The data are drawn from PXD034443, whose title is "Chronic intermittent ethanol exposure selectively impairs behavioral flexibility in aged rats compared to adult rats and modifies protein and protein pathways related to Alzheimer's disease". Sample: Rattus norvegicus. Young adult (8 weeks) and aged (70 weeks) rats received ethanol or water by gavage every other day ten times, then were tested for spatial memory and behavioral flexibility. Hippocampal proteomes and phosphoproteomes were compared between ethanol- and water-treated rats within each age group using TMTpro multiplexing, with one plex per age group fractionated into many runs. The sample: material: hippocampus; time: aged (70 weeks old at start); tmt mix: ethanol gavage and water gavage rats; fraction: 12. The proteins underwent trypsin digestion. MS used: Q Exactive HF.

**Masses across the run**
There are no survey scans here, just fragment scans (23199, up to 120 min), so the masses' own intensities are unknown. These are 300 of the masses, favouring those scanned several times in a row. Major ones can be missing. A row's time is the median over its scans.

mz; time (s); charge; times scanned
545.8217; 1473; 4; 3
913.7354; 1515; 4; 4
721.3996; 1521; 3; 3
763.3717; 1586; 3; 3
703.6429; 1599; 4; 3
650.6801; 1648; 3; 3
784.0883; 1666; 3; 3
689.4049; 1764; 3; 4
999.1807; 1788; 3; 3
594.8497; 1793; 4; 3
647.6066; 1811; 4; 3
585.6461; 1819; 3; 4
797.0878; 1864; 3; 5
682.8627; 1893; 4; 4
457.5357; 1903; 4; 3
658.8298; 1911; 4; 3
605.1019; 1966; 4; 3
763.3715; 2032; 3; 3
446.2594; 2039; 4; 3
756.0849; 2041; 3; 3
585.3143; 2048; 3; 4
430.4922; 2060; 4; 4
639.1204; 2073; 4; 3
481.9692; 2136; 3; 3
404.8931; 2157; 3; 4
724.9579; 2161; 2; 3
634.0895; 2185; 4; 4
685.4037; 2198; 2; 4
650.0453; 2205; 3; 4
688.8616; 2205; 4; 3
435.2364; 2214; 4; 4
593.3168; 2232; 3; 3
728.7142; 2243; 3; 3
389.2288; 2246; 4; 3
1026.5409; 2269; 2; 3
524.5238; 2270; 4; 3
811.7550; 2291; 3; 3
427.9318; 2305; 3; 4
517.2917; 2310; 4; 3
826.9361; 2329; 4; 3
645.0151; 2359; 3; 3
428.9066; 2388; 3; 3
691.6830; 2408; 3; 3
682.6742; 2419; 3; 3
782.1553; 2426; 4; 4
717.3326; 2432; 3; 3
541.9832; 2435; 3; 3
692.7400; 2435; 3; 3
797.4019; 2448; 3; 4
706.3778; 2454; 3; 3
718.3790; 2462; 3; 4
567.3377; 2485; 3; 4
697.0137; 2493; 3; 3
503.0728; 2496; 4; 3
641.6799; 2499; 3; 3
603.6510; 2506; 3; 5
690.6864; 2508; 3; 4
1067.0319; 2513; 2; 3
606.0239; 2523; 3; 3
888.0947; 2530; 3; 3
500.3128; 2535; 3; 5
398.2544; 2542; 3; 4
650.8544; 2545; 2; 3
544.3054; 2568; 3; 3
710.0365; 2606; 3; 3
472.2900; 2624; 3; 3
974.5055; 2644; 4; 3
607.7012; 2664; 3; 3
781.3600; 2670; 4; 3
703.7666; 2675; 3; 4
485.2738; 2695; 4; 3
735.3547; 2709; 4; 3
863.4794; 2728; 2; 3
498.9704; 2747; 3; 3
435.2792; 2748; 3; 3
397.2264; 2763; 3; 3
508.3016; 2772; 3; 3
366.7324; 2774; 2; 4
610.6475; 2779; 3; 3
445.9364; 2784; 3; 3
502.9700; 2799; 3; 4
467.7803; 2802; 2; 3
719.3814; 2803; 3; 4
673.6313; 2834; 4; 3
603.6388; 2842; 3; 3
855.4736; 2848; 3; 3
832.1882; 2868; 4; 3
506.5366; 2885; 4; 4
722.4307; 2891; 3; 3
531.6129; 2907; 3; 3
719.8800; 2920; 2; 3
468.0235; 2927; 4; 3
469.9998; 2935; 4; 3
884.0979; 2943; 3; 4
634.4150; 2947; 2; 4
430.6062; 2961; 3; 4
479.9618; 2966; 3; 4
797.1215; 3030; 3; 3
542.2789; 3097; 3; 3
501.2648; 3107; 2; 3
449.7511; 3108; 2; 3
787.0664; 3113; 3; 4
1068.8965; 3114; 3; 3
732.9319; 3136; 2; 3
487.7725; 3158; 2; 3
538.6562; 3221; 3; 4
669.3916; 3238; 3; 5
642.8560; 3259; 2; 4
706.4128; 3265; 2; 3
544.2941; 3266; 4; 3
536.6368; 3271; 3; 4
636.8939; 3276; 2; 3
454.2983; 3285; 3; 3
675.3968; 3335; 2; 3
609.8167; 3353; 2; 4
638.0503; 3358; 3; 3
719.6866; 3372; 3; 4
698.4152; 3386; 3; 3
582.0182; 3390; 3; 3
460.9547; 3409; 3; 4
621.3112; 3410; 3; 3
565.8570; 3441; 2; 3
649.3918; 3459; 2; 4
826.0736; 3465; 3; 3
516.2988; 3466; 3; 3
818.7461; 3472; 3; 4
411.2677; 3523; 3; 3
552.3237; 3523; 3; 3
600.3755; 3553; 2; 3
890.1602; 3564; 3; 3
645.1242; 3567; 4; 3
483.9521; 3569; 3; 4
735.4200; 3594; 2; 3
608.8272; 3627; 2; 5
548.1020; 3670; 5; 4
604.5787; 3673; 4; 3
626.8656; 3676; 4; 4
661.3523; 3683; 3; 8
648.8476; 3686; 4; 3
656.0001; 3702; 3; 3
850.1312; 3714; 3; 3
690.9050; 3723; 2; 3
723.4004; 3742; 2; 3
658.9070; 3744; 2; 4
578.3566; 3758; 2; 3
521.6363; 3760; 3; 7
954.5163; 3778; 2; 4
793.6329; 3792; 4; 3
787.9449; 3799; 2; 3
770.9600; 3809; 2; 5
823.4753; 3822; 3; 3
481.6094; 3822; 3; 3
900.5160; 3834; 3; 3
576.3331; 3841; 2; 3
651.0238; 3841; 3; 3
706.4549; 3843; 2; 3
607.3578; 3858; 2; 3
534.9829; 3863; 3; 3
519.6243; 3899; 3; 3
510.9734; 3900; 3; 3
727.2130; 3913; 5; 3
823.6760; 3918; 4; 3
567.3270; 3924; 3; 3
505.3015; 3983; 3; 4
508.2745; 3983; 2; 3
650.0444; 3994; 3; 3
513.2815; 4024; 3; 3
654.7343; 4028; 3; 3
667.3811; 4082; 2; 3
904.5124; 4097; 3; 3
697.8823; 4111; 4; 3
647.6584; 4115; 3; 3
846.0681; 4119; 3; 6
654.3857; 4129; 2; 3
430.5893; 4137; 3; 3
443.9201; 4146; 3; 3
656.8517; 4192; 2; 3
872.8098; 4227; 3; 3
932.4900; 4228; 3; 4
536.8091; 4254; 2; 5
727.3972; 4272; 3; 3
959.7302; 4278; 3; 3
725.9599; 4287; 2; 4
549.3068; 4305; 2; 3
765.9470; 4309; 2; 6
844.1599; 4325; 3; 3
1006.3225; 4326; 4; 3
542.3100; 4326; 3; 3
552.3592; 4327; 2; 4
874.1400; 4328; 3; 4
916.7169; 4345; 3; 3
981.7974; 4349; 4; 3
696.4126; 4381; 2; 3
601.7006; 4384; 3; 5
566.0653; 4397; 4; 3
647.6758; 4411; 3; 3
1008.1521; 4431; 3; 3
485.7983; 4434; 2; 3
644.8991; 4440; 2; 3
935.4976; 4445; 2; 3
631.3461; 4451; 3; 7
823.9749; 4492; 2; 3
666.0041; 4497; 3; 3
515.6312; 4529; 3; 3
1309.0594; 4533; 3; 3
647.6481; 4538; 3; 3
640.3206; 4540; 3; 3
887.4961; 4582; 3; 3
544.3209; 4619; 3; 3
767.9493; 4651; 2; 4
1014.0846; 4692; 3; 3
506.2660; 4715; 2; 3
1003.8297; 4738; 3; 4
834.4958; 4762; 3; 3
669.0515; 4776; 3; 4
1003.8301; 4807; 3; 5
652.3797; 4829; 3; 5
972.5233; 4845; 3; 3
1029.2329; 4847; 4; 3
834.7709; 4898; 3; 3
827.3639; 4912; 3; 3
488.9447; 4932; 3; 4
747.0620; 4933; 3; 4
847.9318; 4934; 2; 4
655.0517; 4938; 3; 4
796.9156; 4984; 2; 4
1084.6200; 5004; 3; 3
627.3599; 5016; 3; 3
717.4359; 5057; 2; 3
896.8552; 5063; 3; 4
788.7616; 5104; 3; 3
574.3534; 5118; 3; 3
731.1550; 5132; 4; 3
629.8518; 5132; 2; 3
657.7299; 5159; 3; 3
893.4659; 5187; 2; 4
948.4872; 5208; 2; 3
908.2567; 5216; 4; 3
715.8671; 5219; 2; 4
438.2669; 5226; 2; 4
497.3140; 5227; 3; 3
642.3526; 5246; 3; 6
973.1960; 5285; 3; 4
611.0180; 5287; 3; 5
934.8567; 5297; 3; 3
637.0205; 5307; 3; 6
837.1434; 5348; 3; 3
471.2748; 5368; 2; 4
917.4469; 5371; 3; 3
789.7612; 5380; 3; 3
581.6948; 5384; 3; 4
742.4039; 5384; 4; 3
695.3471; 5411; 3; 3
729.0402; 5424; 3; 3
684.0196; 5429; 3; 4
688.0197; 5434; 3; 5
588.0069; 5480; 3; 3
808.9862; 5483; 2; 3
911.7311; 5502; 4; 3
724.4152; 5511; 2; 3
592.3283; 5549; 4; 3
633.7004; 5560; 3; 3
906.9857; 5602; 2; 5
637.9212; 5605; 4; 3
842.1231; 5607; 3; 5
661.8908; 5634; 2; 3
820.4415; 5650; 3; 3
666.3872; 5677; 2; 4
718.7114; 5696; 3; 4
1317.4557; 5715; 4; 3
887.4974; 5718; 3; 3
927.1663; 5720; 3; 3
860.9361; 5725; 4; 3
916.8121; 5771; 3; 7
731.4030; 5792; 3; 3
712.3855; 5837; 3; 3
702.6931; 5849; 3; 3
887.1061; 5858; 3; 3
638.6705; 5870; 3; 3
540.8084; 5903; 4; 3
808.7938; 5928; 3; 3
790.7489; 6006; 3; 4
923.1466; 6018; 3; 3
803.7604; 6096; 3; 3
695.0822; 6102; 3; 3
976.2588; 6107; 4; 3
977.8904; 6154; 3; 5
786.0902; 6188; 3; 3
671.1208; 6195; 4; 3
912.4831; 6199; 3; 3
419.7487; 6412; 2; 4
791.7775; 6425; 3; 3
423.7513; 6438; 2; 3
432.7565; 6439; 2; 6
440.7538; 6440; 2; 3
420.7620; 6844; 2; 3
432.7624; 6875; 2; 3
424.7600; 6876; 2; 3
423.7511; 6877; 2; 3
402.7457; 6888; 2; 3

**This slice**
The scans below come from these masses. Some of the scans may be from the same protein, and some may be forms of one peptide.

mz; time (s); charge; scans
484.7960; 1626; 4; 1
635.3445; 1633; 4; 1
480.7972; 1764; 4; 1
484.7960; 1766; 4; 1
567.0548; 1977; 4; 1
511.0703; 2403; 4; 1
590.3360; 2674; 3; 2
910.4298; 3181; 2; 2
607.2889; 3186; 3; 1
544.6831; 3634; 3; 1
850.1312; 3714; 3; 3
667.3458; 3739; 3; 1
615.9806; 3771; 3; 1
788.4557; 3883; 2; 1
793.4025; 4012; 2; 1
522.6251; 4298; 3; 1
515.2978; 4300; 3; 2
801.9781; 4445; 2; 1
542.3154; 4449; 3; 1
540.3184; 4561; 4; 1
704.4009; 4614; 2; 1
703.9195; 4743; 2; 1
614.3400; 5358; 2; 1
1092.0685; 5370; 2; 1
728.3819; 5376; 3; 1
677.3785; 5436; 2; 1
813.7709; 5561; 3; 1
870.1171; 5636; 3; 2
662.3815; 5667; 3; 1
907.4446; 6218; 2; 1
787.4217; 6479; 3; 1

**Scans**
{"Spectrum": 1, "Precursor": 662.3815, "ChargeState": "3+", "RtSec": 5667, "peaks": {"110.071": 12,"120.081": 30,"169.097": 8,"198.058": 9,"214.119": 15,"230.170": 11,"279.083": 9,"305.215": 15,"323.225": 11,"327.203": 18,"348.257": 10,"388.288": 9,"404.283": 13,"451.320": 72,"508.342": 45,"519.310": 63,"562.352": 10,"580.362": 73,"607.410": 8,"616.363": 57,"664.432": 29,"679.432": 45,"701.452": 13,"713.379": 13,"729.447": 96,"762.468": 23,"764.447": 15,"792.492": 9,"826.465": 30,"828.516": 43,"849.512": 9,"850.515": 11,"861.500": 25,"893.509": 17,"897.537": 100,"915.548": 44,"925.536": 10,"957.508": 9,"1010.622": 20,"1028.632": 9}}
Top candidate: [+304.2071]-VDPLVSLMM[+15.9949]VEK[+304.2071], probable
Assignments: internal MM[+15.9949] = 279.083; tag ion = 305.215; b1 = 404.283; y1 = 451.320; b2 = 519.310; y2-H2O = 562.352; y2 = 580.362; b3 = 616.363; y3 = 679.432; a4 = 701.452; b4 = 729.447; y4-CH4SO = 762.468; y4 = 826.465; b5 = 828.516; y5-CH4SO = 893.509; b6-H2O = 897.537; b6 = 915.548; y5 = 957.508; b7-H2O = 1010.622; b7 = 1028.632

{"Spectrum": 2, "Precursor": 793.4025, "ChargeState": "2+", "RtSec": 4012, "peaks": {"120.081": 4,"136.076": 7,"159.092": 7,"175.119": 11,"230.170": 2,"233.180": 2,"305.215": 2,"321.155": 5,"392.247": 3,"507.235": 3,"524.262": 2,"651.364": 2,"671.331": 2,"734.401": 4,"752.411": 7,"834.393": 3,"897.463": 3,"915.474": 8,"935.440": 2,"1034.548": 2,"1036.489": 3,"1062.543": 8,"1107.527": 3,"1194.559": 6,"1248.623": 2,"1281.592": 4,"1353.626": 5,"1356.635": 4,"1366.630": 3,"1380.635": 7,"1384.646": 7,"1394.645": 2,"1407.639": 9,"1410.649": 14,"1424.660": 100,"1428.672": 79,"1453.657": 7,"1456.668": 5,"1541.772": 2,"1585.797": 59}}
Top candidate: [+304.2071]-SSATTYFWYR, confident
Assignments: imm(F) = 120.081; imm(Y) = 136.076; imm(W) = 159.092; y1 = 175.119; tag ion = 305.215; y2-NH3 = 321.155; b1 = 392.247; y3-NH3 = 507.235; y3 = 524.262; b4 = 651.364; y4 = 671.331; b5-H2O = 734.401; b5 = 752.411; y5 = 834.393; b6-H2O = 897.463; b6 = 915.474; y6 = 935.440; a7 = 1034.548; y7 = 1036.489; b7 = 1062.543; y8 = 1107.527; y9 = 1194.559; b8 = 1248.623; p = 1585.797

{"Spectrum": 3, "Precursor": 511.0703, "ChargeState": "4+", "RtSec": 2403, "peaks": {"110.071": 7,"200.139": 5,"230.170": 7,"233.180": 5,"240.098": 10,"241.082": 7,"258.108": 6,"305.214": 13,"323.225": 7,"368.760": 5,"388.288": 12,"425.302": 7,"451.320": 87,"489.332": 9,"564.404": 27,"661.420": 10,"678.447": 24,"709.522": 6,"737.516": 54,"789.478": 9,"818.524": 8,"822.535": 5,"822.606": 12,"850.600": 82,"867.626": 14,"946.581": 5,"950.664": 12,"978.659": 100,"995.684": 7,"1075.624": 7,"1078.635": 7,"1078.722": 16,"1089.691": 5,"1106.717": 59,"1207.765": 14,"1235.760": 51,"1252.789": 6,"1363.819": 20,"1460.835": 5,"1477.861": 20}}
Top candidate: [+304.2071]-K[+304.2071]LQQEQNLK[+304.2071], confident
Assignments: internal QE-H2O = 240.098; internal QE = 258.108; tag ion = 305.214; y1 = 451.320; y2 = 564.404; y3-NH3 = 661.420; y3 = 678.447; a1 = 709.522; b1 = 737.516; y4-NH3 = 789.478; a2 = 822.606; b2 = 850.600; a3 = 950.664; b3 = 978.659; a4 = 1078.722; b4-NH3 = 1089.691; b4 = 1106.717; a5 = 1207.765; b5 = 1235.760; b6 = 1363.819; b7-NH3 = 1460.835; b7 = 1477.861

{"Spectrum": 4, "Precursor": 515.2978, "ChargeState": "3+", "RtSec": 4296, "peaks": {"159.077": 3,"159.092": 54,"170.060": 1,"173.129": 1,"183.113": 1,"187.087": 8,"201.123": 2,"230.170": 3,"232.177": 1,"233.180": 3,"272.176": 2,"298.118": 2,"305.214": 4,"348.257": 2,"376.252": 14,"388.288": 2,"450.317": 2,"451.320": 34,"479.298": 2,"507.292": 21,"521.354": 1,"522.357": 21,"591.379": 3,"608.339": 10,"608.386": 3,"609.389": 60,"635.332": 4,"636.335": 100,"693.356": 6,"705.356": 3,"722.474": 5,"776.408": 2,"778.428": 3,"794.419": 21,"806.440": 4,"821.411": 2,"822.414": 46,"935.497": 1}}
Top candidate: [+304.2071]-AMEWISAK[+304.2071], confident
Assignments: internal SA = 159.077; imm(W) = 159.092; internal IS-CO = 173.129; internal IS-H2O = 183.113; internal IS = 201.123; tag ion = 305.214; a1 = 348.257; b1 = 376.252; y1 = 451.320; a2 = 479.298; b2 = 507.292; y2 = 522.357; y3-H2O = 591.379; a3 = 608.339; y3 = 609.389; b3 = 636.335; y4 = 722.474; a4 = 794.419; b4 = 822.414; b5 = 935.497

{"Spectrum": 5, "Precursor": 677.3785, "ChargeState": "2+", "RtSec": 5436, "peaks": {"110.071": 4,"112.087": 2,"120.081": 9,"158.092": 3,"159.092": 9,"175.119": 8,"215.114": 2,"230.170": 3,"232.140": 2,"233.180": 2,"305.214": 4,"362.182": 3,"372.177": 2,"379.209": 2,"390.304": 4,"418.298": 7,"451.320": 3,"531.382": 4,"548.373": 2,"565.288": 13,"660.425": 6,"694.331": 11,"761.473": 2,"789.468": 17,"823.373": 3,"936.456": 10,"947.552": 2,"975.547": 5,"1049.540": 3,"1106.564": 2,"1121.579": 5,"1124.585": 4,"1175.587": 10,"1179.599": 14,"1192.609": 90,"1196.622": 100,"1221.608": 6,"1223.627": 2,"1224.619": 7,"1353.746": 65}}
Top candidate: [+304.2071]-ILEEWFGR, confident
Assignments: imm(R-NH3) = 112.087; imm(F) = 120.081; y1-NH3 = 158.092; imm(W) = 159.092; y1 = 175.119; y2-NH3 = 215.114; y2 = 232.140; tag ion = 305.214; y3-NH3 = 362.182; internal LEE = 372.177; y3 = 379.209; a1 = 390.304; b1 = 418.298; b2 = 531.382; y4 = 565.288; b3 = 660.425; y5 = 694.331; a4 = 761.473; b4 = 789.468; y6 = 823.373; y7 = 936.456; a5 = 947.552; b5 = 975.547; p = 1353.746

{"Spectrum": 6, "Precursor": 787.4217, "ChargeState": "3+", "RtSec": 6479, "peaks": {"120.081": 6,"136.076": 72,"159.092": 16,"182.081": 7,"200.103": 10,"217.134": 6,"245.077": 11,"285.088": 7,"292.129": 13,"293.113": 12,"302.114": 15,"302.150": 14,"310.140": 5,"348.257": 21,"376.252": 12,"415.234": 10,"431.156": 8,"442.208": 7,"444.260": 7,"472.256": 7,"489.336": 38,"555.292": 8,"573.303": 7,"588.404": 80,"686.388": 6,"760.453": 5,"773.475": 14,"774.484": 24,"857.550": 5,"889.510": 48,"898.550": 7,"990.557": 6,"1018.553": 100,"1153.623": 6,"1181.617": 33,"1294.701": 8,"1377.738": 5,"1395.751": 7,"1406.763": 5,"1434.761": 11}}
Top candidate: [+304.2071]-AIVWDEYLTGPFGLIAQY, confident
Assignments: imm(F) = 120.081; imm(Y) = 136.076; imm(W) = 159.092; y1 = 182.081; internal AQ = 200.103; internal DE = 245.077; y2-H2O = 292.129; y2-NH3 = 293.113; internal WD = 302.114; internal GPF = 302.150; y2 = 310.140; a1 = 348.257; b1 = 376.252; internal PFGL = 415.234; internal WDE = 431.156; b2 = 489.336; b3 = 588.404; b4 = 774.484; b5 = 889.510; a6 = 990.557; b6 = 1018.553; a7 = 1153.623; b7 = 1181.617; b8 = 1294.701; b9-H2O = 1377.738; b9 = 1395.751; b10-H2O = 1434.761

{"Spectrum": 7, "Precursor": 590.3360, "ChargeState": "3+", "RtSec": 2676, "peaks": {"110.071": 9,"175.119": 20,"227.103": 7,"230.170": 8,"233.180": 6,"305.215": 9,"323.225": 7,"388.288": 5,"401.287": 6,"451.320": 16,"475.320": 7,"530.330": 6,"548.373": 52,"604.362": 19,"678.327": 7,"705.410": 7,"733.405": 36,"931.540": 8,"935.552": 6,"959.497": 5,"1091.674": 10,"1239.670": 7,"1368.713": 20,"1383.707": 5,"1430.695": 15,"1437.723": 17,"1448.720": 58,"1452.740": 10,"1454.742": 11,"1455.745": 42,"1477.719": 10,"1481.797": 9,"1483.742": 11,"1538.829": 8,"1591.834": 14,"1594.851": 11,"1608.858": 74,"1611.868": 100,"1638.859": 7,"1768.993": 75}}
Top candidate: [+304.2071]-EEDK[+304.2071]EELLR, probable
Assignments: y1 = 175.119; tag ion = 305.215; y3 = 401.287; y4 = 530.330; b3 = 678.327; y6 = 1091.674; b5 = 1239.670; b6 = 1368.713; b7 = 1481.797; p = 1768.993

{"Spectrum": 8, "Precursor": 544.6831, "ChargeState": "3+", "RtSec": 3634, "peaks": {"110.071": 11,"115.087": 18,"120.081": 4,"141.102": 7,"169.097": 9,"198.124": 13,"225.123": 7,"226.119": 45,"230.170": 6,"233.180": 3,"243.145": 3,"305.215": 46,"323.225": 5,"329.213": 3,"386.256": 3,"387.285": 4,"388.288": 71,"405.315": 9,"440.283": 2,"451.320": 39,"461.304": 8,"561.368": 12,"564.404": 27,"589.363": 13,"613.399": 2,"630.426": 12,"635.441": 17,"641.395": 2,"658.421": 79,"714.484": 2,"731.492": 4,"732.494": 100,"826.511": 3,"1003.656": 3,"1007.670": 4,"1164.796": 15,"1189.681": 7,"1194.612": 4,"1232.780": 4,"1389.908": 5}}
Top candidate: [+42.0106]-SLPQK[+304.2071]PALK[+304.2071], confident
Assignments: b2-H2O = 225.123; tag ion = 305.215; y1 = 451.320; y2 = 564.404; y3 = 635.441; internal PQK[+304.2071] = 658.421; y4-H2O = 714.484; y4 = 732.494; internal PQK[+304.2071]PA = 826.511; y5 = 1164.796; y7 = 1389.908

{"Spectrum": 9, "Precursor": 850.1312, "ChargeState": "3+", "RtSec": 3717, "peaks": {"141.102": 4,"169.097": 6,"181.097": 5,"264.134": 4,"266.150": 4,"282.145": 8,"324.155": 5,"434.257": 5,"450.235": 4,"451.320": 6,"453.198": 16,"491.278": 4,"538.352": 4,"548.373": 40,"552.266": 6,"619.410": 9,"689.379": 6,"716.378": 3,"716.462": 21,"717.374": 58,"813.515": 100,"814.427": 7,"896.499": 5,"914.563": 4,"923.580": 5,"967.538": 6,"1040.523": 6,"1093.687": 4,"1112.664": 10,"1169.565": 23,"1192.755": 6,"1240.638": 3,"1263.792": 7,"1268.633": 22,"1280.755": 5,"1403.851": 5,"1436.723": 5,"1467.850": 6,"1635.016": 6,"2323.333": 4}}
Top candidate: [+304.2071]-EGPEPPEEVPAPTTPPAPK[+304.2071], confident
Assignments: internal PA-CO = 141.102; internal PA = 169.097; internal PAP = 266.150; internal PEP = 324.155; b1 = 434.257; y1 = 451.320; internal EPPE = 453.198; b2 = 491.278; y2 = 548.373; internal PPEEV = 552.266; y3 = 619.410; a4 = 689.379; y4 = 716.462; b4 = 717.374; y5 = 813.515; b5 = 814.427; y6 = 914.563; b7 = 1040.523; y8 = 1112.664; b8 = 1169.565; a9 = 1240.638; b9 = 1268.633; y10 = 1280.755; b11 = 1436.723
Likely also present: [+304.2071]-K[+304.2071]ADIGVAM[+15.9949]GIAGSDVSK[+304.2071], 3+, precursor 849.83. Ions: y2 = 538.352; y6 = 896.499; b3 = 923.580; y7 = 967.538; b5 = 1093.687; b6 = 1192.755; b7 = 1263.792; b9 = 1467.850

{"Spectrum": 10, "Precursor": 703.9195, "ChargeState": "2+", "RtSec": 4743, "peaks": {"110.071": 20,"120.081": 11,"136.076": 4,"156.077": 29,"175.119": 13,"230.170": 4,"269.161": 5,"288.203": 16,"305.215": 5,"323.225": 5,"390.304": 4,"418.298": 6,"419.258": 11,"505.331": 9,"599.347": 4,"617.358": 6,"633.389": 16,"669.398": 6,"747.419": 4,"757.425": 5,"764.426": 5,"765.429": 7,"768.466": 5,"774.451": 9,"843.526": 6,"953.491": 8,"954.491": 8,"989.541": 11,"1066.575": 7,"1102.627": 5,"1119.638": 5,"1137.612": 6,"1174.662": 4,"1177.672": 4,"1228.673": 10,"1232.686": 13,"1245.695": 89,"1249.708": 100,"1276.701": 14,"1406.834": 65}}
Top candidate: [+304.2071]-LSQPLFELR, confident
Assignments: imm(F) = 120.081; y1 = 175.119; y2 = 288.203; tag ion = 305.215; a1 = 390.304; b1 = 418.298; b2 = 505.331; b3 = 633.389; y6-NH3 = 757.425; y6 = 774.451; b5 = 843.526; y8 = 989.541; b7 = 1119.638; p = 1406.834

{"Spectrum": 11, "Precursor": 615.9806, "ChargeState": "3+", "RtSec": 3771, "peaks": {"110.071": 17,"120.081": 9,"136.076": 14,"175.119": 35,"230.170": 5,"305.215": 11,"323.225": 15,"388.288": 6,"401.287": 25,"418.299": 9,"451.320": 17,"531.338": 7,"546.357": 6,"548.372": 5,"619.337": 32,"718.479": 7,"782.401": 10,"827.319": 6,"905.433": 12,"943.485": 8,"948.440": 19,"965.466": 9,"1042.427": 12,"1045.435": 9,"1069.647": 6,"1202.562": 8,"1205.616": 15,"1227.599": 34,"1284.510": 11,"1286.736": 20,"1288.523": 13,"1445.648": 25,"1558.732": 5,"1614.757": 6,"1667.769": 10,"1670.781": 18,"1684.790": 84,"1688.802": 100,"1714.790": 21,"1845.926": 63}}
Top candidate: none found

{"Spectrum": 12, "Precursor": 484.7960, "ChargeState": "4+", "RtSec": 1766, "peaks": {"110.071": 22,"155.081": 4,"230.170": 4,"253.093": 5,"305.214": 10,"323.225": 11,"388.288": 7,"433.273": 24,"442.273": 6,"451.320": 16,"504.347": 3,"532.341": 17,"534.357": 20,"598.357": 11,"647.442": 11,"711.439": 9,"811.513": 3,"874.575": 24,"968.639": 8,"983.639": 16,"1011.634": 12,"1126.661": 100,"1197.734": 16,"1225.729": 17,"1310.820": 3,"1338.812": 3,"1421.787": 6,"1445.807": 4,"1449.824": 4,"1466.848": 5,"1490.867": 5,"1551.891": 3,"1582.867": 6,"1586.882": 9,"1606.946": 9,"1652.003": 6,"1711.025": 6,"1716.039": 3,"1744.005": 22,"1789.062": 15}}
Top candidate: [+304.2071]-HK[+304.2071]HDVIM[+15.9949]K[+304.2071], confident
Assignments: imm(H) = 110.071; internal HD = 253.093; tag ion = 305.214; b1 = 442.273; y1 = 451.320; y2-CH4SO = 534.357; y2 = 598.357; y3-CH4SO = 647.442; y3 = 711.439; b2 = 874.575; a3 = 983.639; b3 = 1011.634; b4 = 1126.661; a5 = 1197.734; b5 = 1225.729; a6 = 1310.820; b6 = 1338.812

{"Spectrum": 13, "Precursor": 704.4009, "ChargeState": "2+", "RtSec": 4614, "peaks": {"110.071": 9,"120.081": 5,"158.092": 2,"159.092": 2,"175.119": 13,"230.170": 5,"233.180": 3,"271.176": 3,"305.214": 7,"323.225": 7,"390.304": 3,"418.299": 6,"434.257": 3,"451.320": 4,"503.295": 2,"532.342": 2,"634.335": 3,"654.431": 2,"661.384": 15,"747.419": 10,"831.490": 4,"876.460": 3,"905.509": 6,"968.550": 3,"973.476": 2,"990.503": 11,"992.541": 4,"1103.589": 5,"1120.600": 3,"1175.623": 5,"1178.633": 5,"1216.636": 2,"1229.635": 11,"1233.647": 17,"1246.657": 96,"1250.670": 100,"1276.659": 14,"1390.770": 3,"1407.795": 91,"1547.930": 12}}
Top candidate: [+304.2071]-LNELMSQIR, confident
Assignments: y1-NH3 = 158.092; y1 = 175.119; y2-NH3 = 271.176; tag ion = 305.214; a1 = 390.304; b1 = 418.299; y4 = 503.295; b2 = 532.342; y5 = 634.335; b3 = 661.384; y6 = 747.419; y7 = 876.460; b5 = 905.509; y8-NH3 = 973.476; y8 = 990.503; b6 = 992.541; b7 = 1120.600; p = 1407.795

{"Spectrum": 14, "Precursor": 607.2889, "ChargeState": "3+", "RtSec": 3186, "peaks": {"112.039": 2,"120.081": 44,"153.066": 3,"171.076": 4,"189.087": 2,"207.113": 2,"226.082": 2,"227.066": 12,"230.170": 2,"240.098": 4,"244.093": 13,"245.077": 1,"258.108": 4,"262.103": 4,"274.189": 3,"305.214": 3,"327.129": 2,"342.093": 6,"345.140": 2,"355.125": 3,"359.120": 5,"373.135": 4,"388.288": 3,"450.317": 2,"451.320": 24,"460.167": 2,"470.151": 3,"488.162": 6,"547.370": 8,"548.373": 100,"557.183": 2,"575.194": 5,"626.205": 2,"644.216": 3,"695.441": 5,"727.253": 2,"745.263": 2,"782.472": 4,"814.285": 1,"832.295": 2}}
Top candidate: [+42.0106]-SDQDSSTSSTSFPK[+304.2071], confident
Assignments: imm(F) = 120.081; internal ST-H2O = 171.076; internal ST = 189.087; b2-H2O = 227.066; internal DQ = 244.093; b2 = 245.077; tag ion = 305.214; a3 = 345.140; b3-H2O = 355.125; internal DQD = 359.120; b3 = 373.135; y1 = 451.320; a4 = 460.167; b4-H2O = 470.151; b4 = 488.162; y2 = 548.373; b5-H2O = 557.183; b5 = 575.194; b6-H2O = 644.216; y3 = 695.441; b7-H2O = 745.263; y4 = 782.472; b8-H2O = 832.295

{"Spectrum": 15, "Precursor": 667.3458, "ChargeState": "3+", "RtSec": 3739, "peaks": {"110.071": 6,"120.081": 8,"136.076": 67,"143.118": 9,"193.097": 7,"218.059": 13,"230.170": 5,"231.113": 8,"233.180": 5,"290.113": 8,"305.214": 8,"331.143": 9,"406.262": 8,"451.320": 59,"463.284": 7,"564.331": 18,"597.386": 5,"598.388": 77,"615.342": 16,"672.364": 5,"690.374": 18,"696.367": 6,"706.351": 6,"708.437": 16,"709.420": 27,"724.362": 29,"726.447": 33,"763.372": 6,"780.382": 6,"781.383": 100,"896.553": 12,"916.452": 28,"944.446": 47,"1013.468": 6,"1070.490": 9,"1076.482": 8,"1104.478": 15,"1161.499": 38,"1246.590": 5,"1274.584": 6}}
Top candidate: [+304.2071]-TGTC[+57.0215]GYC[+57.0215]GLQFK[+304.2071], confident
Assignments: imm(F) = 120.081; imm(Y) = 136.076; internal C[+57.0215]G = 218.059; tag ion = 305.214; internal C[+57.0215]GL = 331.143; b1 = 406.262; y1 = 451.320; b2 = 463.284; b3 = 564.331; y2 = 598.388; a4 = 696.367; b4-H2O = 706.351; y3-H2O = 708.437; y3-NH3 = 709.420; b4 = 724.362; y3 = 726.447; b5-H2O = 763.372; b5 = 781.383; y5 = 896.553; a6 = 916.452; b6 = 944.446; a7 = 1076.482; b7 = 1104.478; b8 = 1161.499; a9 = 1246.590; b9 = 1274.584

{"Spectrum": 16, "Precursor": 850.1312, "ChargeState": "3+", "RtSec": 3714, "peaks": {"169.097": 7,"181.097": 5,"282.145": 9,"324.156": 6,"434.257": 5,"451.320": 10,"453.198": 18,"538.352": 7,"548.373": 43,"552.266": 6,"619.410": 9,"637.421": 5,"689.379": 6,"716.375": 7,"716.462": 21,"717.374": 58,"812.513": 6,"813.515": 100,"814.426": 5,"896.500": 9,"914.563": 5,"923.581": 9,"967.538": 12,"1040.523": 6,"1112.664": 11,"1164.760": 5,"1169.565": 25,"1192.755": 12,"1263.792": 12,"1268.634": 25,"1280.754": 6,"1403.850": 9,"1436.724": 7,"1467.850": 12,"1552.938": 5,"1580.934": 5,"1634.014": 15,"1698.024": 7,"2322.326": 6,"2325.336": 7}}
Same precursor as scan 9 and at about the same time. Recurring here: that scan's y1, y2, y3, y4, y5, y6, y8 and y10.
Top candidate: [+304.2071]-EGPEPPEEVPAPTTPPAPK[+304.2071], confident
Assignments: internal PA = 169.097; internal PEP = 324.156; b1 = 434.257; y1 = 451.320; internal EPPE = 453.198; y2 = 548.373; internal PPEEV = 552.266; y3 = 619.410; a4 = 689.379; y4 = 716.462; b4 = 717.374; y5 = 813.515; b5 = 814.426; y6 = 914.563; b7 = 1040.523; y8 = 1112.664; b8 = 1169.565; b9 = 1268.634; y10 = 1280.754; b11 = 1436.724
Likely also present: [+304.2071]-K[+304.2071]ADIGVAM[+15.9949]GIAGSDVSK[+304.2071], 3+, precursor 849.83. Ions: y2 = 538.352; y3 = 637.421; y6 = 896.500; b3 = 923.581; y7 = 967.538; b6 = 1192.755; b7 = 1263.792; b9 = 1467.850; b10 = 1580.934

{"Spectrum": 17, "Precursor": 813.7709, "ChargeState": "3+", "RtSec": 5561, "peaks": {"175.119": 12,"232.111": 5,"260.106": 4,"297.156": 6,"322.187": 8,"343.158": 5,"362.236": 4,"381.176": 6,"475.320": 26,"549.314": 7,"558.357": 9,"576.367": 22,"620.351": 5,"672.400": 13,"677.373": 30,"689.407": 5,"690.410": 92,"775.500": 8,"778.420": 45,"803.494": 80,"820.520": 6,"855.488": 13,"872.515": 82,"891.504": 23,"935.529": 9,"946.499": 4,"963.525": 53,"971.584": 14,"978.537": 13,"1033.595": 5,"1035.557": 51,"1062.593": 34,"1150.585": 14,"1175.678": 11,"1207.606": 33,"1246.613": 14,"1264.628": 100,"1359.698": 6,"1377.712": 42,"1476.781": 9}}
Top candidate: [+304.2071]-GITNLC[+57.0215]VIGGDGSLTGANLFR, possible or [+304.2071]-GITNLC[+57.0215]VIGGDGSLTGANIFR, possible
Leucine and isoleucine cannot be told apart here.
Assignments for the first candidate: y1 = 175.119; internal C[+57.0215]V-CO = 232.111; internal C[+57.0215]V = 260.106; y2 = 322.187; b1 = 362.236; b2 = 475.320; y4 = 549.314; b3-H2O = 558.357; b3 = 576.367; y5 = 620.351; b4-H2O = 672.400; y6 = 677.373; b4 = 690.410; a5 = 775.500; y7 = 778.420; b5 = 803.494; y8 = 891.504; a6 = 935.529; b6-NH3 = 946.499; b6 = 963.525; y9 = 978.537; y10 = 1035.557; b7 = 1062.593; y11 = 1150.585; b8 = 1175.678; y12 = 1207.606; y13-H2O = 1246.613; y13 = 1264.628; y14-H2O = 1359.698; y14 = 1377.712; y15 = 1476.781

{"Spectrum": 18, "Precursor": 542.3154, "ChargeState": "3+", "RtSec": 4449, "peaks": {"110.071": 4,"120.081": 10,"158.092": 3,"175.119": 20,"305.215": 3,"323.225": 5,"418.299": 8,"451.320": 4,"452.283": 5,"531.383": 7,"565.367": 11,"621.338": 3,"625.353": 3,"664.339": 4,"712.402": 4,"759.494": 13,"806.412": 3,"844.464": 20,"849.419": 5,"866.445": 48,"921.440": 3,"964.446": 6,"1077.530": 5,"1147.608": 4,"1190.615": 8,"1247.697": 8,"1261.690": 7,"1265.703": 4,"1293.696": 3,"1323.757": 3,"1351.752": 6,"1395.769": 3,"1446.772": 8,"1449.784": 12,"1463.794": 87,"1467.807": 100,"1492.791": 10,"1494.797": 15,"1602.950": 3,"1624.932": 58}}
Top candidate: [+304.2071]-LLLDSGINAQVR and a sodium ion in place of a proton (+21.982 Da), position not fixed by the fragments, possible
Assignments: y1-NH3 = 158.092; y1 = 175.119; tag ion = 305.215; b1 = 418.299; b2 = 531.383; y8 = 844.464; y9-NH3 = 964.446; y10-NH3 = 1077.530; y11-NH3 = 1190.615; a10 = 1323.757; b10 = 1351.752; p = 1624.932

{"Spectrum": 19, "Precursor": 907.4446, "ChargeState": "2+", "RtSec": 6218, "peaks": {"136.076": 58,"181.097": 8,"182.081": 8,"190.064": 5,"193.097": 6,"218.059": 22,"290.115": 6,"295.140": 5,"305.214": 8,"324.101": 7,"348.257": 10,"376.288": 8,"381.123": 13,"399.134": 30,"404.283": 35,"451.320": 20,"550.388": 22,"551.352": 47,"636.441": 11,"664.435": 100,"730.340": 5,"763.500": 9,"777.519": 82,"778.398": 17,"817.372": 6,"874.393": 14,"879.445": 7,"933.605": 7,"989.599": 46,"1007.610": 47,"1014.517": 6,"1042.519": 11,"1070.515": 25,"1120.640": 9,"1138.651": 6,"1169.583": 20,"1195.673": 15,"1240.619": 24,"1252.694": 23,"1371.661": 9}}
Top candidate: [+304.2071]-VFIIETMGGYC[+57.0215]GY, confident
Assignments: imm(Y) = 136.076; y1 = 182.081; internal C[+57.0215]G-CO = 190.064; internal C[+57.0215]G = 218.059; internal TMG = 290.115; tag ion = 305.214; internal YC[+57.0215] = 324.101; a1 = 376.288; y3-H2O = 381.123; y3 = 399.134; b1 = 404.283; b2 = 551.352; a3 = 636.441; b3 = 664.435; b4 = 777.519; b6-H2O = 989.599; b6 = 1007.610; b7-H2O = 1120.640; b7 = 1138.651; b8 = 1195.673; b9 = 1252.694

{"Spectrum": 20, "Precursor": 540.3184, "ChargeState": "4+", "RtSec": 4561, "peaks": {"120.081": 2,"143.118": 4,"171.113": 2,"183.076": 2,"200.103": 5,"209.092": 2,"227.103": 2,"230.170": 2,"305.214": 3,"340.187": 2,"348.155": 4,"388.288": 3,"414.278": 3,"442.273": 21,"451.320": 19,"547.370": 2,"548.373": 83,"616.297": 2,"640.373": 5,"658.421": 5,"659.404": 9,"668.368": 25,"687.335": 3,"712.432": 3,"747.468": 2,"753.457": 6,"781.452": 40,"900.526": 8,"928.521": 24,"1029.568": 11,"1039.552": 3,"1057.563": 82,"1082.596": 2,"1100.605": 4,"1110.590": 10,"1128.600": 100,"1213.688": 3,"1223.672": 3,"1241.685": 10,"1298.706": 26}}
Top candidate: [+304.2071]-HPELFEALGIAQPK[+304.2071], confident
Assignments: imm(F) = 120.081; internal LG-CO = 143.118; internal LG = 171.113; internal AQ = 200.103; internal PE-H2O = 209.092; internal PE = 227.103; tag ion = 305.214; internal PEL = 340.187; internal FEA = 348.155; a1 = 414.278; b1 = 442.273; y1 = 451.320; y2 = 548.373; internal PELFE = 616.297; a3 = 640.373; y3-H2O = 658.421; y3-NH3 = 659.404; b3 = 668.368; internal PELFEA = 687.335; y4 = 747.468; a4 = 753.457; b4 = 781.452; a5 = 900.526; b5 = 928.521; a6 = 1029.568; b6-H2O = 1039.552; b6 = 1057.563; a7 = 1100.605; b7-H2O = 1110.590; b7 = 1128.600; a8 = 1213.688; b8-H2O = 1223.672; b8 = 1241.685; b9 = 1298.706

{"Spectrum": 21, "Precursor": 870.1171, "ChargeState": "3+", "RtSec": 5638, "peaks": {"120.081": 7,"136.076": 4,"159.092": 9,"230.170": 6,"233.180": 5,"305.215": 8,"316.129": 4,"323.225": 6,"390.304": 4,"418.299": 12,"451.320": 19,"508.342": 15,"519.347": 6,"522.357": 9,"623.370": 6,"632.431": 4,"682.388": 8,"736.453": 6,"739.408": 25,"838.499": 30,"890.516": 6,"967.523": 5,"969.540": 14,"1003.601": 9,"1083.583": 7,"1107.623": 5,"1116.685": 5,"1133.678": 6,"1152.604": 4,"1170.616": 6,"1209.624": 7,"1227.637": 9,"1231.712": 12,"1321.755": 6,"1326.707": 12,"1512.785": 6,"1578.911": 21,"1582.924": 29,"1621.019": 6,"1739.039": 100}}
Top candidate: [+304.2071]-LSSFVMNSGVWEEVGC[+57.0215]AK[+304.2071], confident
Assignments: imm(F) = 120.081; imm(W) = 159.092; tag ion = 305.215; internal WE = 316.129; a1 = 390.304; b1 = 418.299; y1 = 451.320; y2 = 522.357; y3 = 682.388; y4 = 739.408; b5 = 838.499; y6 = 967.523; b6 = 969.540; b7 = 1083.583; b8-H2O = 1152.604; b8 = 1170.616; b9-H2O = 1209.624; b9 = 1227.637; b10 = 1326.707; b11 = 1512.785

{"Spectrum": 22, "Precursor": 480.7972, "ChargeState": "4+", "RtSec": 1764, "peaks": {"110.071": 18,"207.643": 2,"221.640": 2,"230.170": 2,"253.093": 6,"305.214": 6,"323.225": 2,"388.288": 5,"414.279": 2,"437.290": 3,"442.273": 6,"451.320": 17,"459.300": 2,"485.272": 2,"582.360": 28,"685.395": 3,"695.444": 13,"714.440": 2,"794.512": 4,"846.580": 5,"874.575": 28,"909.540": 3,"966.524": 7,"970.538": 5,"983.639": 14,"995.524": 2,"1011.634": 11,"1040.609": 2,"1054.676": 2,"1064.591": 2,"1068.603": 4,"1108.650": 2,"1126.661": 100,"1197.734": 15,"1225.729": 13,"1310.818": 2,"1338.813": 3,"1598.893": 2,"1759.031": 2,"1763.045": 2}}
Against scan 12, this peptide measures about 16.00 Da lighter. The peaks in common include scan 12's b1, b2, b3, b4, b5, b6 and y1. Shifted by that mass: scan 12's y2 to 582.360, y3 to 695.444.
Top candidate: [+304.2071]-HK[+304.2071]HDVIMK[+304.2071], confident
Assignments: imm(H) = 110.071; b1(2+) = 221.640; internal HD = 253.093; tag ion = 305.214; a1 = 414.279; b1 = 442.273; y1 = 451.320; y2 = 582.360; internal K[+304.2071]HD = 685.395; y3 = 695.444; y4 = 794.512; a2 = 846.580; b2 = 874.575; y5 = 909.540; a3 = 983.639; b3 = 1011.634; b4-H2O = 1108.650; b4 = 1126.661; a5 = 1197.734; b5 = 1225.729; a6 = 1310.818; b6 = 1338.813

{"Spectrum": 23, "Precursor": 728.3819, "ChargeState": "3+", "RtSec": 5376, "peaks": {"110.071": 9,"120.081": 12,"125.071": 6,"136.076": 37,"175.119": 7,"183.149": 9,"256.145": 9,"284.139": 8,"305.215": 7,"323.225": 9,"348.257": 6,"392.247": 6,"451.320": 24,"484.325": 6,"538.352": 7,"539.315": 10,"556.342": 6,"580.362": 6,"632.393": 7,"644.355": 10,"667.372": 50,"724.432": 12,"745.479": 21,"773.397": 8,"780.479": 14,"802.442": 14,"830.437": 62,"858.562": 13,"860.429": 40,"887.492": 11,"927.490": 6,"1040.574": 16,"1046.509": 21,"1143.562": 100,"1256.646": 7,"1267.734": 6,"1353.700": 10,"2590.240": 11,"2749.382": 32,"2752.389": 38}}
Top candidate: [+304.2071]-SFQYPLPWSEC[+57.0215]PVIR, confident
Assignments: imm(F) = 120.081; imm(Y) = 136.076; y1 = 175.119; internal PW-CO = 256.145; internal PW = 284.139; tag ion = 305.215; b1 = 392.247; y4 = 484.325; b2 = 539.315; y5 = 644.355; b3 = 667.372; y6 = 773.397; a4 = 802.442; b4 = 830.437; y7 = 860.429; b5 = 927.490; b6 = 1040.574; y8 = 1046.509; y9 = 1143.562; y10 = 1256.646; y11 = 1353.700

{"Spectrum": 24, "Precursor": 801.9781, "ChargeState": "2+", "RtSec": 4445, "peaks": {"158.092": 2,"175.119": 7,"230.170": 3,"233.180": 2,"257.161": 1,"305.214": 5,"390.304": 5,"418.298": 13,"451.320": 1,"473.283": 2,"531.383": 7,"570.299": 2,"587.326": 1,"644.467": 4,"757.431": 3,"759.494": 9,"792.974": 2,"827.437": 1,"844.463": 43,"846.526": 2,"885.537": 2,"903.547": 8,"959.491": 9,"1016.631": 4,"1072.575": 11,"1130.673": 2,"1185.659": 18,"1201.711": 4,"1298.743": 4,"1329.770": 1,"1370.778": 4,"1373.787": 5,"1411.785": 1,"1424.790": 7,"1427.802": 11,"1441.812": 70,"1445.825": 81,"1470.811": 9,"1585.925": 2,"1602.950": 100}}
Top candidate: [+304.2071]-LLLDSGINAQVR, confident
Assignments: y1-NH3 = 158.092; y1 = 175.119; y2-NH3 = 257.161; tag ion = 305.214; a1 = 390.304; b1 = 418.298; y4 = 473.283; b2 = 531.383; y5-NH3 = 570.299; y5 = 587.326; b3 = 644.467; y7 = 757.431; b4 = 759.494; p-H2O(2+) = 792.974; y8-NH3 = 827.437; y8 = 844.463; b5 = 846.526; b6-H2O = 885.537; b6 = 903.547; y9 = 959.491; b7 = 1016.631; y10 = 1072.575; b8 = 1130.673; y11 = 1185.659; b9 = 1201.711; b10 = 1329.770; p = 1602.950

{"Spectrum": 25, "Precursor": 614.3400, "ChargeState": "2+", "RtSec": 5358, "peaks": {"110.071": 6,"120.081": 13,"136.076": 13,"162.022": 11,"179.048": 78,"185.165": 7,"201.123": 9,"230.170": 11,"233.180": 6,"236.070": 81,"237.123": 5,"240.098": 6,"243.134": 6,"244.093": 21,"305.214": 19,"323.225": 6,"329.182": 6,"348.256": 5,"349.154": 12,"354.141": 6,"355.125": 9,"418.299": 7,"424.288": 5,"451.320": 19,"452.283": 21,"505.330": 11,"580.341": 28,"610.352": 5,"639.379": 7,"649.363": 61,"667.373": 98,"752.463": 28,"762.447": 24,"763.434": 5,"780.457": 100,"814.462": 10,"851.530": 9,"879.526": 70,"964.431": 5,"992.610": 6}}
Top candidate: [+304.2071]-FQSIVIGC[+57.0215], confident
Assignments: imm(F) = 120.081; y1 = 179.048; internal SI = 201.123; y2 = 236.070; tag ion = 305.214; internal QSI = 329.182; y3 = 349.154; a1 = 424.288; b1 = 452.283; b2 = 580.341; a3 = 639.379; b3-H2O = 649.363; b3 = 667.373; a4 = 752.463; b4-H2O = 762.447; b4-NH3 = 763.434; b4 = 780.457; a5 = 851.530; b5 = 879.526; b6 = 992.610

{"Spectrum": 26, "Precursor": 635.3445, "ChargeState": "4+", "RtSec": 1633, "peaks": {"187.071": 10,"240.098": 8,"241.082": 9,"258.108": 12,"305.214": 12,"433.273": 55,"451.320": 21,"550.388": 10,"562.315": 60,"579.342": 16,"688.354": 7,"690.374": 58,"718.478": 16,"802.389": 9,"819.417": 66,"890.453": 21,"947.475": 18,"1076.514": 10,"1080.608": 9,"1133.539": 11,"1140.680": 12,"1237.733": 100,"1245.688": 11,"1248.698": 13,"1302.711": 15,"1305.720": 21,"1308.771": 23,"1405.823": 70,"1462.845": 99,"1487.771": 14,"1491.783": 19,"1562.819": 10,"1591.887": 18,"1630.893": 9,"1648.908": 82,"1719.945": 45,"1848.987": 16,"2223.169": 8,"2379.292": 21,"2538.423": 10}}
Top candidate: [+304.2071]-QEQEAGEGPAPHREPAVK[+304.2071], confident
Assignments: internal GE = 187.071; internal EQ-H2O = 240.098; internal EQ = 258.108; tag ion = 305.214; b1 = 433.273; y1 = 451.320; y2 = 550.388; b2 = 562.315; internal PAPHRE = 688.354; b3 = 690.374; y4 = 718.478; b4-NH3 = 802.389; b4 = 819.417; b5 = 890.453; b6 = 947.475; b7 = 1076.514; b8 = 1133.539; y7 = 1140.680; y8 = 1237.733; y9 = 1308.771; y10 = 1405.823; y11 = 1462.845; y12 = 1591.887; y13-H2O = 1630.893; y13 = 1648.908; y14 = 1719.945; y15 = 1848.987

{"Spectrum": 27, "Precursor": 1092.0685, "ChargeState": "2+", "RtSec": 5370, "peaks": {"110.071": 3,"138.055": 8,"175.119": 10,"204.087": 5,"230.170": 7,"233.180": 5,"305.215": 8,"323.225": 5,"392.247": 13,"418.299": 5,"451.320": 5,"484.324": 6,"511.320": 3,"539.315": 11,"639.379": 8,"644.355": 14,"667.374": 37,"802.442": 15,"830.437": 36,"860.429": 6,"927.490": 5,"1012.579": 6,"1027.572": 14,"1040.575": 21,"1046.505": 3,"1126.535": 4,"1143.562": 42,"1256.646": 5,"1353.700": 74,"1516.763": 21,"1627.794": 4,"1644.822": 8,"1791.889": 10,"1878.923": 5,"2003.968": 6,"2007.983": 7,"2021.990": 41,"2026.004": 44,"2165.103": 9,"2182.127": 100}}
The same neutral mass as scan 23, in a different charge state and at about the same time. Recurring here: that scan's y1, y4, y5, y7, y8, y9, y10 and y11.
Top candidate: [+304.2071]-SFQYPLPWSEC[+57.0215]PVIR, confident
Assignments: y1 = 175.119; tag ion = 305.215; b1 = 392.247; y4 = 484.324; a2 = 511.320; b2 = 539.315; a3 = 639.379; y5 = 644.355; b3 = 667.374; a4 = 802.442; b4 = 830.437; y7 = 860.429; b5 = 927.490; a6 = 1012.579; b6 = 1040.575; y8 = 1046.505; y9-NH3 = 1126.535; y9 = 1143.562; y10 = 1256.646; y11 = 1353.700; y12 = 1516.763; y13-NH3 = 1627.794; y13 = 1644.822; y14 = 1791.889

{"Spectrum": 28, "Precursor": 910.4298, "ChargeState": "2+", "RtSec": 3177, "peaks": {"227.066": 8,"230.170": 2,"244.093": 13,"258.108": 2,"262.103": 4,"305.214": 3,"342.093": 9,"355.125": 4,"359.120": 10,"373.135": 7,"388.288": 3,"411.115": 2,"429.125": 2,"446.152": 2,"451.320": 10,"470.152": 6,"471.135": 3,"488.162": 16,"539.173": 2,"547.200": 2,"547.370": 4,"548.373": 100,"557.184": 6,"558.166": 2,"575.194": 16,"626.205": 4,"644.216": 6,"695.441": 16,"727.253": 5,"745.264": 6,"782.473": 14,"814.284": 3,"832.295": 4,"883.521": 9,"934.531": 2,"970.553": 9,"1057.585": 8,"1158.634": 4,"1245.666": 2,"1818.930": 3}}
The same neutral mass as scan 14, at another charge and at about the same time. Recurring here: that scan's b3, b4, b5, y1, y2, y3 and y4.
Top candidate: [+42.0106]-SDQDSSTSSTSFPK[+304.2071], confident
Assignments: b2-H2O = 227.066; internal DQ = 244.093; tag ion = 305.214; b3-H2O = 355.125; internal DQD = 359.120; b3 = 373.135; internal DQDS = 446.152; y1 = 451.320; b4-H2O = 470.152; b4-NH3 = 471.135; b4 = 488.162; a5 = 547.200; y2 = 548.373; b5-H2O = 557.184; b5-NH3 = 558.166; b5 = 575.194; b6-H2O = 644.216; y3 = 695.441; b7-H2O = 745.264; y4 = 782.473; b8-H2O = 832.295; y5 = 883.521; y6 = 970.553; y7 = 1057.585; y8 = 1158.634; y9 = 1245.666

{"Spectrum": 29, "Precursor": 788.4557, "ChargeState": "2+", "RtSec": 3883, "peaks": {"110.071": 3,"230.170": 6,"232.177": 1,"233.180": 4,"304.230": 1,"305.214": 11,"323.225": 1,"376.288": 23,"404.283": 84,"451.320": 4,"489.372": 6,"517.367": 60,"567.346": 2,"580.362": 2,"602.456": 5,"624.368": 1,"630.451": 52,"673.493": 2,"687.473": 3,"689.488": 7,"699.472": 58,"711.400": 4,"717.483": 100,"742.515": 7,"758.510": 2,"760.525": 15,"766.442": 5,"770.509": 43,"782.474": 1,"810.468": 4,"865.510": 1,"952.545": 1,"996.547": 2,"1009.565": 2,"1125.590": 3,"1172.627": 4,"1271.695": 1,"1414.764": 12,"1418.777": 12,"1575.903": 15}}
Top candidate: [+304.2071]-VYGSVWEK[+304.2071], confident
Assignments: tag ion = 305.214; a1 = 376.288; b1 = 404.283; y1 = 451.320; b2 = 567.346; y2 = 580.362; b3 = 624.368; b4 = 711.400; y3 = 766.442; a5 = 782.474; b5 = 810.468; y4 = 865.510; y5 = 952.545; b6 = 996.547; y6 = 1009.565; b7 = 1125.590; y7 = 1172.627; p = 1575.903

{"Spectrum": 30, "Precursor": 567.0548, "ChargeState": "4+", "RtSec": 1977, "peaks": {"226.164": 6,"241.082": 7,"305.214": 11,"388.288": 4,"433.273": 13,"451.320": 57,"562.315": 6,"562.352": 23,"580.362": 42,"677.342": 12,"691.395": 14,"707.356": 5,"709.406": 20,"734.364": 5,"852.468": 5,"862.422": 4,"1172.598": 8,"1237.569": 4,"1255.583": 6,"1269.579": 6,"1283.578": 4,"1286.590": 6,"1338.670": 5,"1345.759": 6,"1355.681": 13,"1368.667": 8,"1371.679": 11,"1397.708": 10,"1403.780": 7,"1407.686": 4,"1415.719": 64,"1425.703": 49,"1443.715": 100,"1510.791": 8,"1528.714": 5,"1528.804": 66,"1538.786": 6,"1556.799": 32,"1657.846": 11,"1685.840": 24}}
Top candidate: [+304.2071]-QEDGQGPRPSSIEEK[+304.2071], confident
Assignments: y1(2+) = 226.164; tag ion = 305.214; b1 = 433.273; y1 = 451.320; b2 = 562.315; y2-H2O = 562.352; y2 = 580.362; b3 = 677.342; y3-H2O = 691.395; y3 = 709.406; b4 = 734.364; b5 = 862.422; b8 = 1172.598; b10-H2O = 1338.670; y10 = 1403.780; a11 = 1415.719; b11-H2O = 1425.703; b11 = 1443.715; a12 = 1528.804; b12-H2O = 1538.786; b12 = 1556.799; a13 = 1657.846; b13 = 1685.840

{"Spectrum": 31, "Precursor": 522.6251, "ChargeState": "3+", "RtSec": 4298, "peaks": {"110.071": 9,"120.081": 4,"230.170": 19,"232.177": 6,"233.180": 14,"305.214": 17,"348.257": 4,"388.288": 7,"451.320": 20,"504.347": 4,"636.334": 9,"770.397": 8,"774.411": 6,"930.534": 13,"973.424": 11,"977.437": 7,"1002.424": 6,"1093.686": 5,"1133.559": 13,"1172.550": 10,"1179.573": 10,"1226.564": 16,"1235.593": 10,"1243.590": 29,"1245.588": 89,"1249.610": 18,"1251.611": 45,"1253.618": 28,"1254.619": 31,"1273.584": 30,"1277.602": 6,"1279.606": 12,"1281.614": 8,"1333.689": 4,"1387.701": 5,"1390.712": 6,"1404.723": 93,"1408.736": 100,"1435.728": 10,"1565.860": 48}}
Top candidate: no reliable match

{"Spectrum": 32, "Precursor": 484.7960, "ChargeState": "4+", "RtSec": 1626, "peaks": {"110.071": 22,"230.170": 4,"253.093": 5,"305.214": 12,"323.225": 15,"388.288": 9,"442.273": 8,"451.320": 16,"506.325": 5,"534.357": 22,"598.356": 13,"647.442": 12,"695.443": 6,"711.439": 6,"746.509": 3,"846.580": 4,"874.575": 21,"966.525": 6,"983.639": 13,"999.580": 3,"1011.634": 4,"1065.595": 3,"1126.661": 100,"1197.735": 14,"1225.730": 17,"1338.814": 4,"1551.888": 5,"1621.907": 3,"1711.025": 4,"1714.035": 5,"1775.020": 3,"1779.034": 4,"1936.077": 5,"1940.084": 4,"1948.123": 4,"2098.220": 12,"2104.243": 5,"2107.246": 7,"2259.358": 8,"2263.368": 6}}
Same precursor as scan 12, but 2 min earlier. Recurring here: that scan's b2, b3, b4, b5, b6, y1, y2 and y3.
Top candidate: [+304.2071]-HK[+304.2071]HDVIM[+15.9949]K[+304.2071], confident
Assignments: imm(H) = 110.071; internal HD = 253.093; tag ion = 305.214; b1 = 442.273; y1 = 451.320; b3(2+) = 506.325; y2-CH4SO = 534.357; y2 = 598.356; y3-CH4SO = 647.442; y3 = 711.439; y4-CH4SO = 746.509; a2 = 846.580; b2 = 874.575; a3 = 983.639; b3 = 1011.634; b4 = 1126.661; a5 = 1197.735; b5 = 1225.730; b6 = 1338.814

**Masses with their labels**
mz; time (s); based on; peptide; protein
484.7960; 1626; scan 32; [+304.2071]-HK[+304.2071]HDVIM[+15.9949]K[+304.2071]; Ppp1r16b
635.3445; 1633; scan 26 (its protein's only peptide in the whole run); [+304.2071]-QEQEAGEGPAPHREPAVK[+304.2071]; Fbxo31 (rests on one peptide)
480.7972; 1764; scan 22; [+304.2071]-HK[+304.2071]HDVIMK[+304.2071]; Ppp1r16b
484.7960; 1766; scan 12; [+304.2071]-HK[+304.2071]HDVIM[+15.9949]K[+304.2071]; Ppp1r16b
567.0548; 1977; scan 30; [+304.2071]-QEDGQGPRPSSIEEK[+304.2071]; Caskin1
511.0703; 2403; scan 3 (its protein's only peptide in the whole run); [+304.2071]-K[+304.2071]LQQEQNLK[+304.2071]; Ccdc177 (rests on one peptide)
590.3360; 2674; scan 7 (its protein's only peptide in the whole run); [+304.2071]-EEDK[+304.2071]EELLR; Mapk4 (rests on one peptide)
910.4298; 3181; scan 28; [+42.0106]-SDQDSSTSSTSFPK[+304.2071]; Pfkp
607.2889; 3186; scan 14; [+42.0106]-SDQDSSTSSTSFPK[+304.2071]; Pfkp
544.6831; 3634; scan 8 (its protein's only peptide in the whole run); [+42.0106]-SLPQK[+304.2071]PALK[+304.2071]; Eif4g3 (rests on one peptide)
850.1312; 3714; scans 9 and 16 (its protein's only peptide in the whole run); [+304.2071]-EGPEPPEEVPAPTTPPAPK[+304.2071]; Prrc2a (rests on one peptide)
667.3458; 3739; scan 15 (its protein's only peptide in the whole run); [+304.2071]-TGTC[+57.0215]GYC[+57.0215]GLQFK[+304.2071]; Ndufs6-ps1 (rests on one peptide)
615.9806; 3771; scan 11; unlabelled; -
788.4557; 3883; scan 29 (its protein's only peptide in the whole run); [+304.2071]-VYGSVWEK[+304.2071]; Samd8 (rests on one peptide)
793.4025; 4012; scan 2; [+304.2071]-SSATTYFWYR; Slc6a17
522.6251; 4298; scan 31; unlabelled; -
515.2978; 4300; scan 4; [+304.2071]-AMEWISAK[+304.2071]; Pfkp
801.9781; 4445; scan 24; [+304.2071]-LLLDSGINAQVR; Caskin1
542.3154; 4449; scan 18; [+304.2071]-LLLDSGINAQVR with a sodium ion in place of a proton (+21.982 Da); the site is not settled (only a guess); Caskin1, if the peptide is right
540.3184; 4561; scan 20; [+304.2071]-HPELFEALGIAQPK[+304.2071]; Psmc5
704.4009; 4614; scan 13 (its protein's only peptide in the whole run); [+304.2071]-LNELMSQIR; Nup54 (rests on one peptide)
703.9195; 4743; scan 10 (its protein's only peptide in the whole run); [+304.2071]-LSQPLFELR; Atg2a (rests on one peptide)
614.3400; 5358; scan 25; [+304.2071]-FQSIVIGC[+57.0215]; Bag2
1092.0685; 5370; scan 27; [+304.2071]-SFQYPLPWSEC[+57.0215]PVIR; Slc6a17
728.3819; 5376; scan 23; [+304.2071]-SFQYPLPWSEC[+57.0215]PVIR; Slc6a17
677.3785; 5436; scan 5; [+304.2071]-ILEEWFGR; Dis3l2
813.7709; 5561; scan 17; [+304.2071]-GITNLC[+57.0215]VIGGDGSLTGANLFR (I or L uncertain); Pfkp (or a close relative)
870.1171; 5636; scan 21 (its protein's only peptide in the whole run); [+304.2071]-LSSFVMNSGVWEEVGC[+57.0215]AK[+304.2071]; Psmg1 (rests on one peptide)
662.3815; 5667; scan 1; [+304.2071]-VDPLVSLMM[+15.9949]VEK[+304.2071]; Psmc5
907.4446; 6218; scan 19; [+304.2071]-VFIIETMGGYC[+57.0215]GY; Pfkp (or a close relative)
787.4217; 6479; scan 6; [+304.2071]-AIVWDEYLTGPFGLIAQY; Vps33a

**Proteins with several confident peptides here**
- Scans 1 and 20: 2 peptides of 26S proteasome regulatory subunit 8 (Psmc5, P62198). These scans cover residues 131-142 and 171-184 of its 406 residues.
- Scans 2, 23 and 27: 2 peptides of Sodium-dependent neutral amino acid transporter SLC6A17 (Slc6a17, P31662). These scans cover residues 171-185 and 199-208 of its 727 residues.
- Scans 4, 14, 17, 19 and 28: 4 peptides of ATP-dependent 6-phosphofructokinase, platelet type (Pfkp, P47860). These scans cover residues 2-15, 118-138, 577-589 and 693-700 of its 788 residues. 2 of the peptides could also come from a close relative.
- Scans 24 and 30: 2 peptides of Caskin-1 (Caskin1, Q8VHK2). These scans cover residues 239-250 and 1391-1405 of its 1430 residues. Scan 18 may belong here too.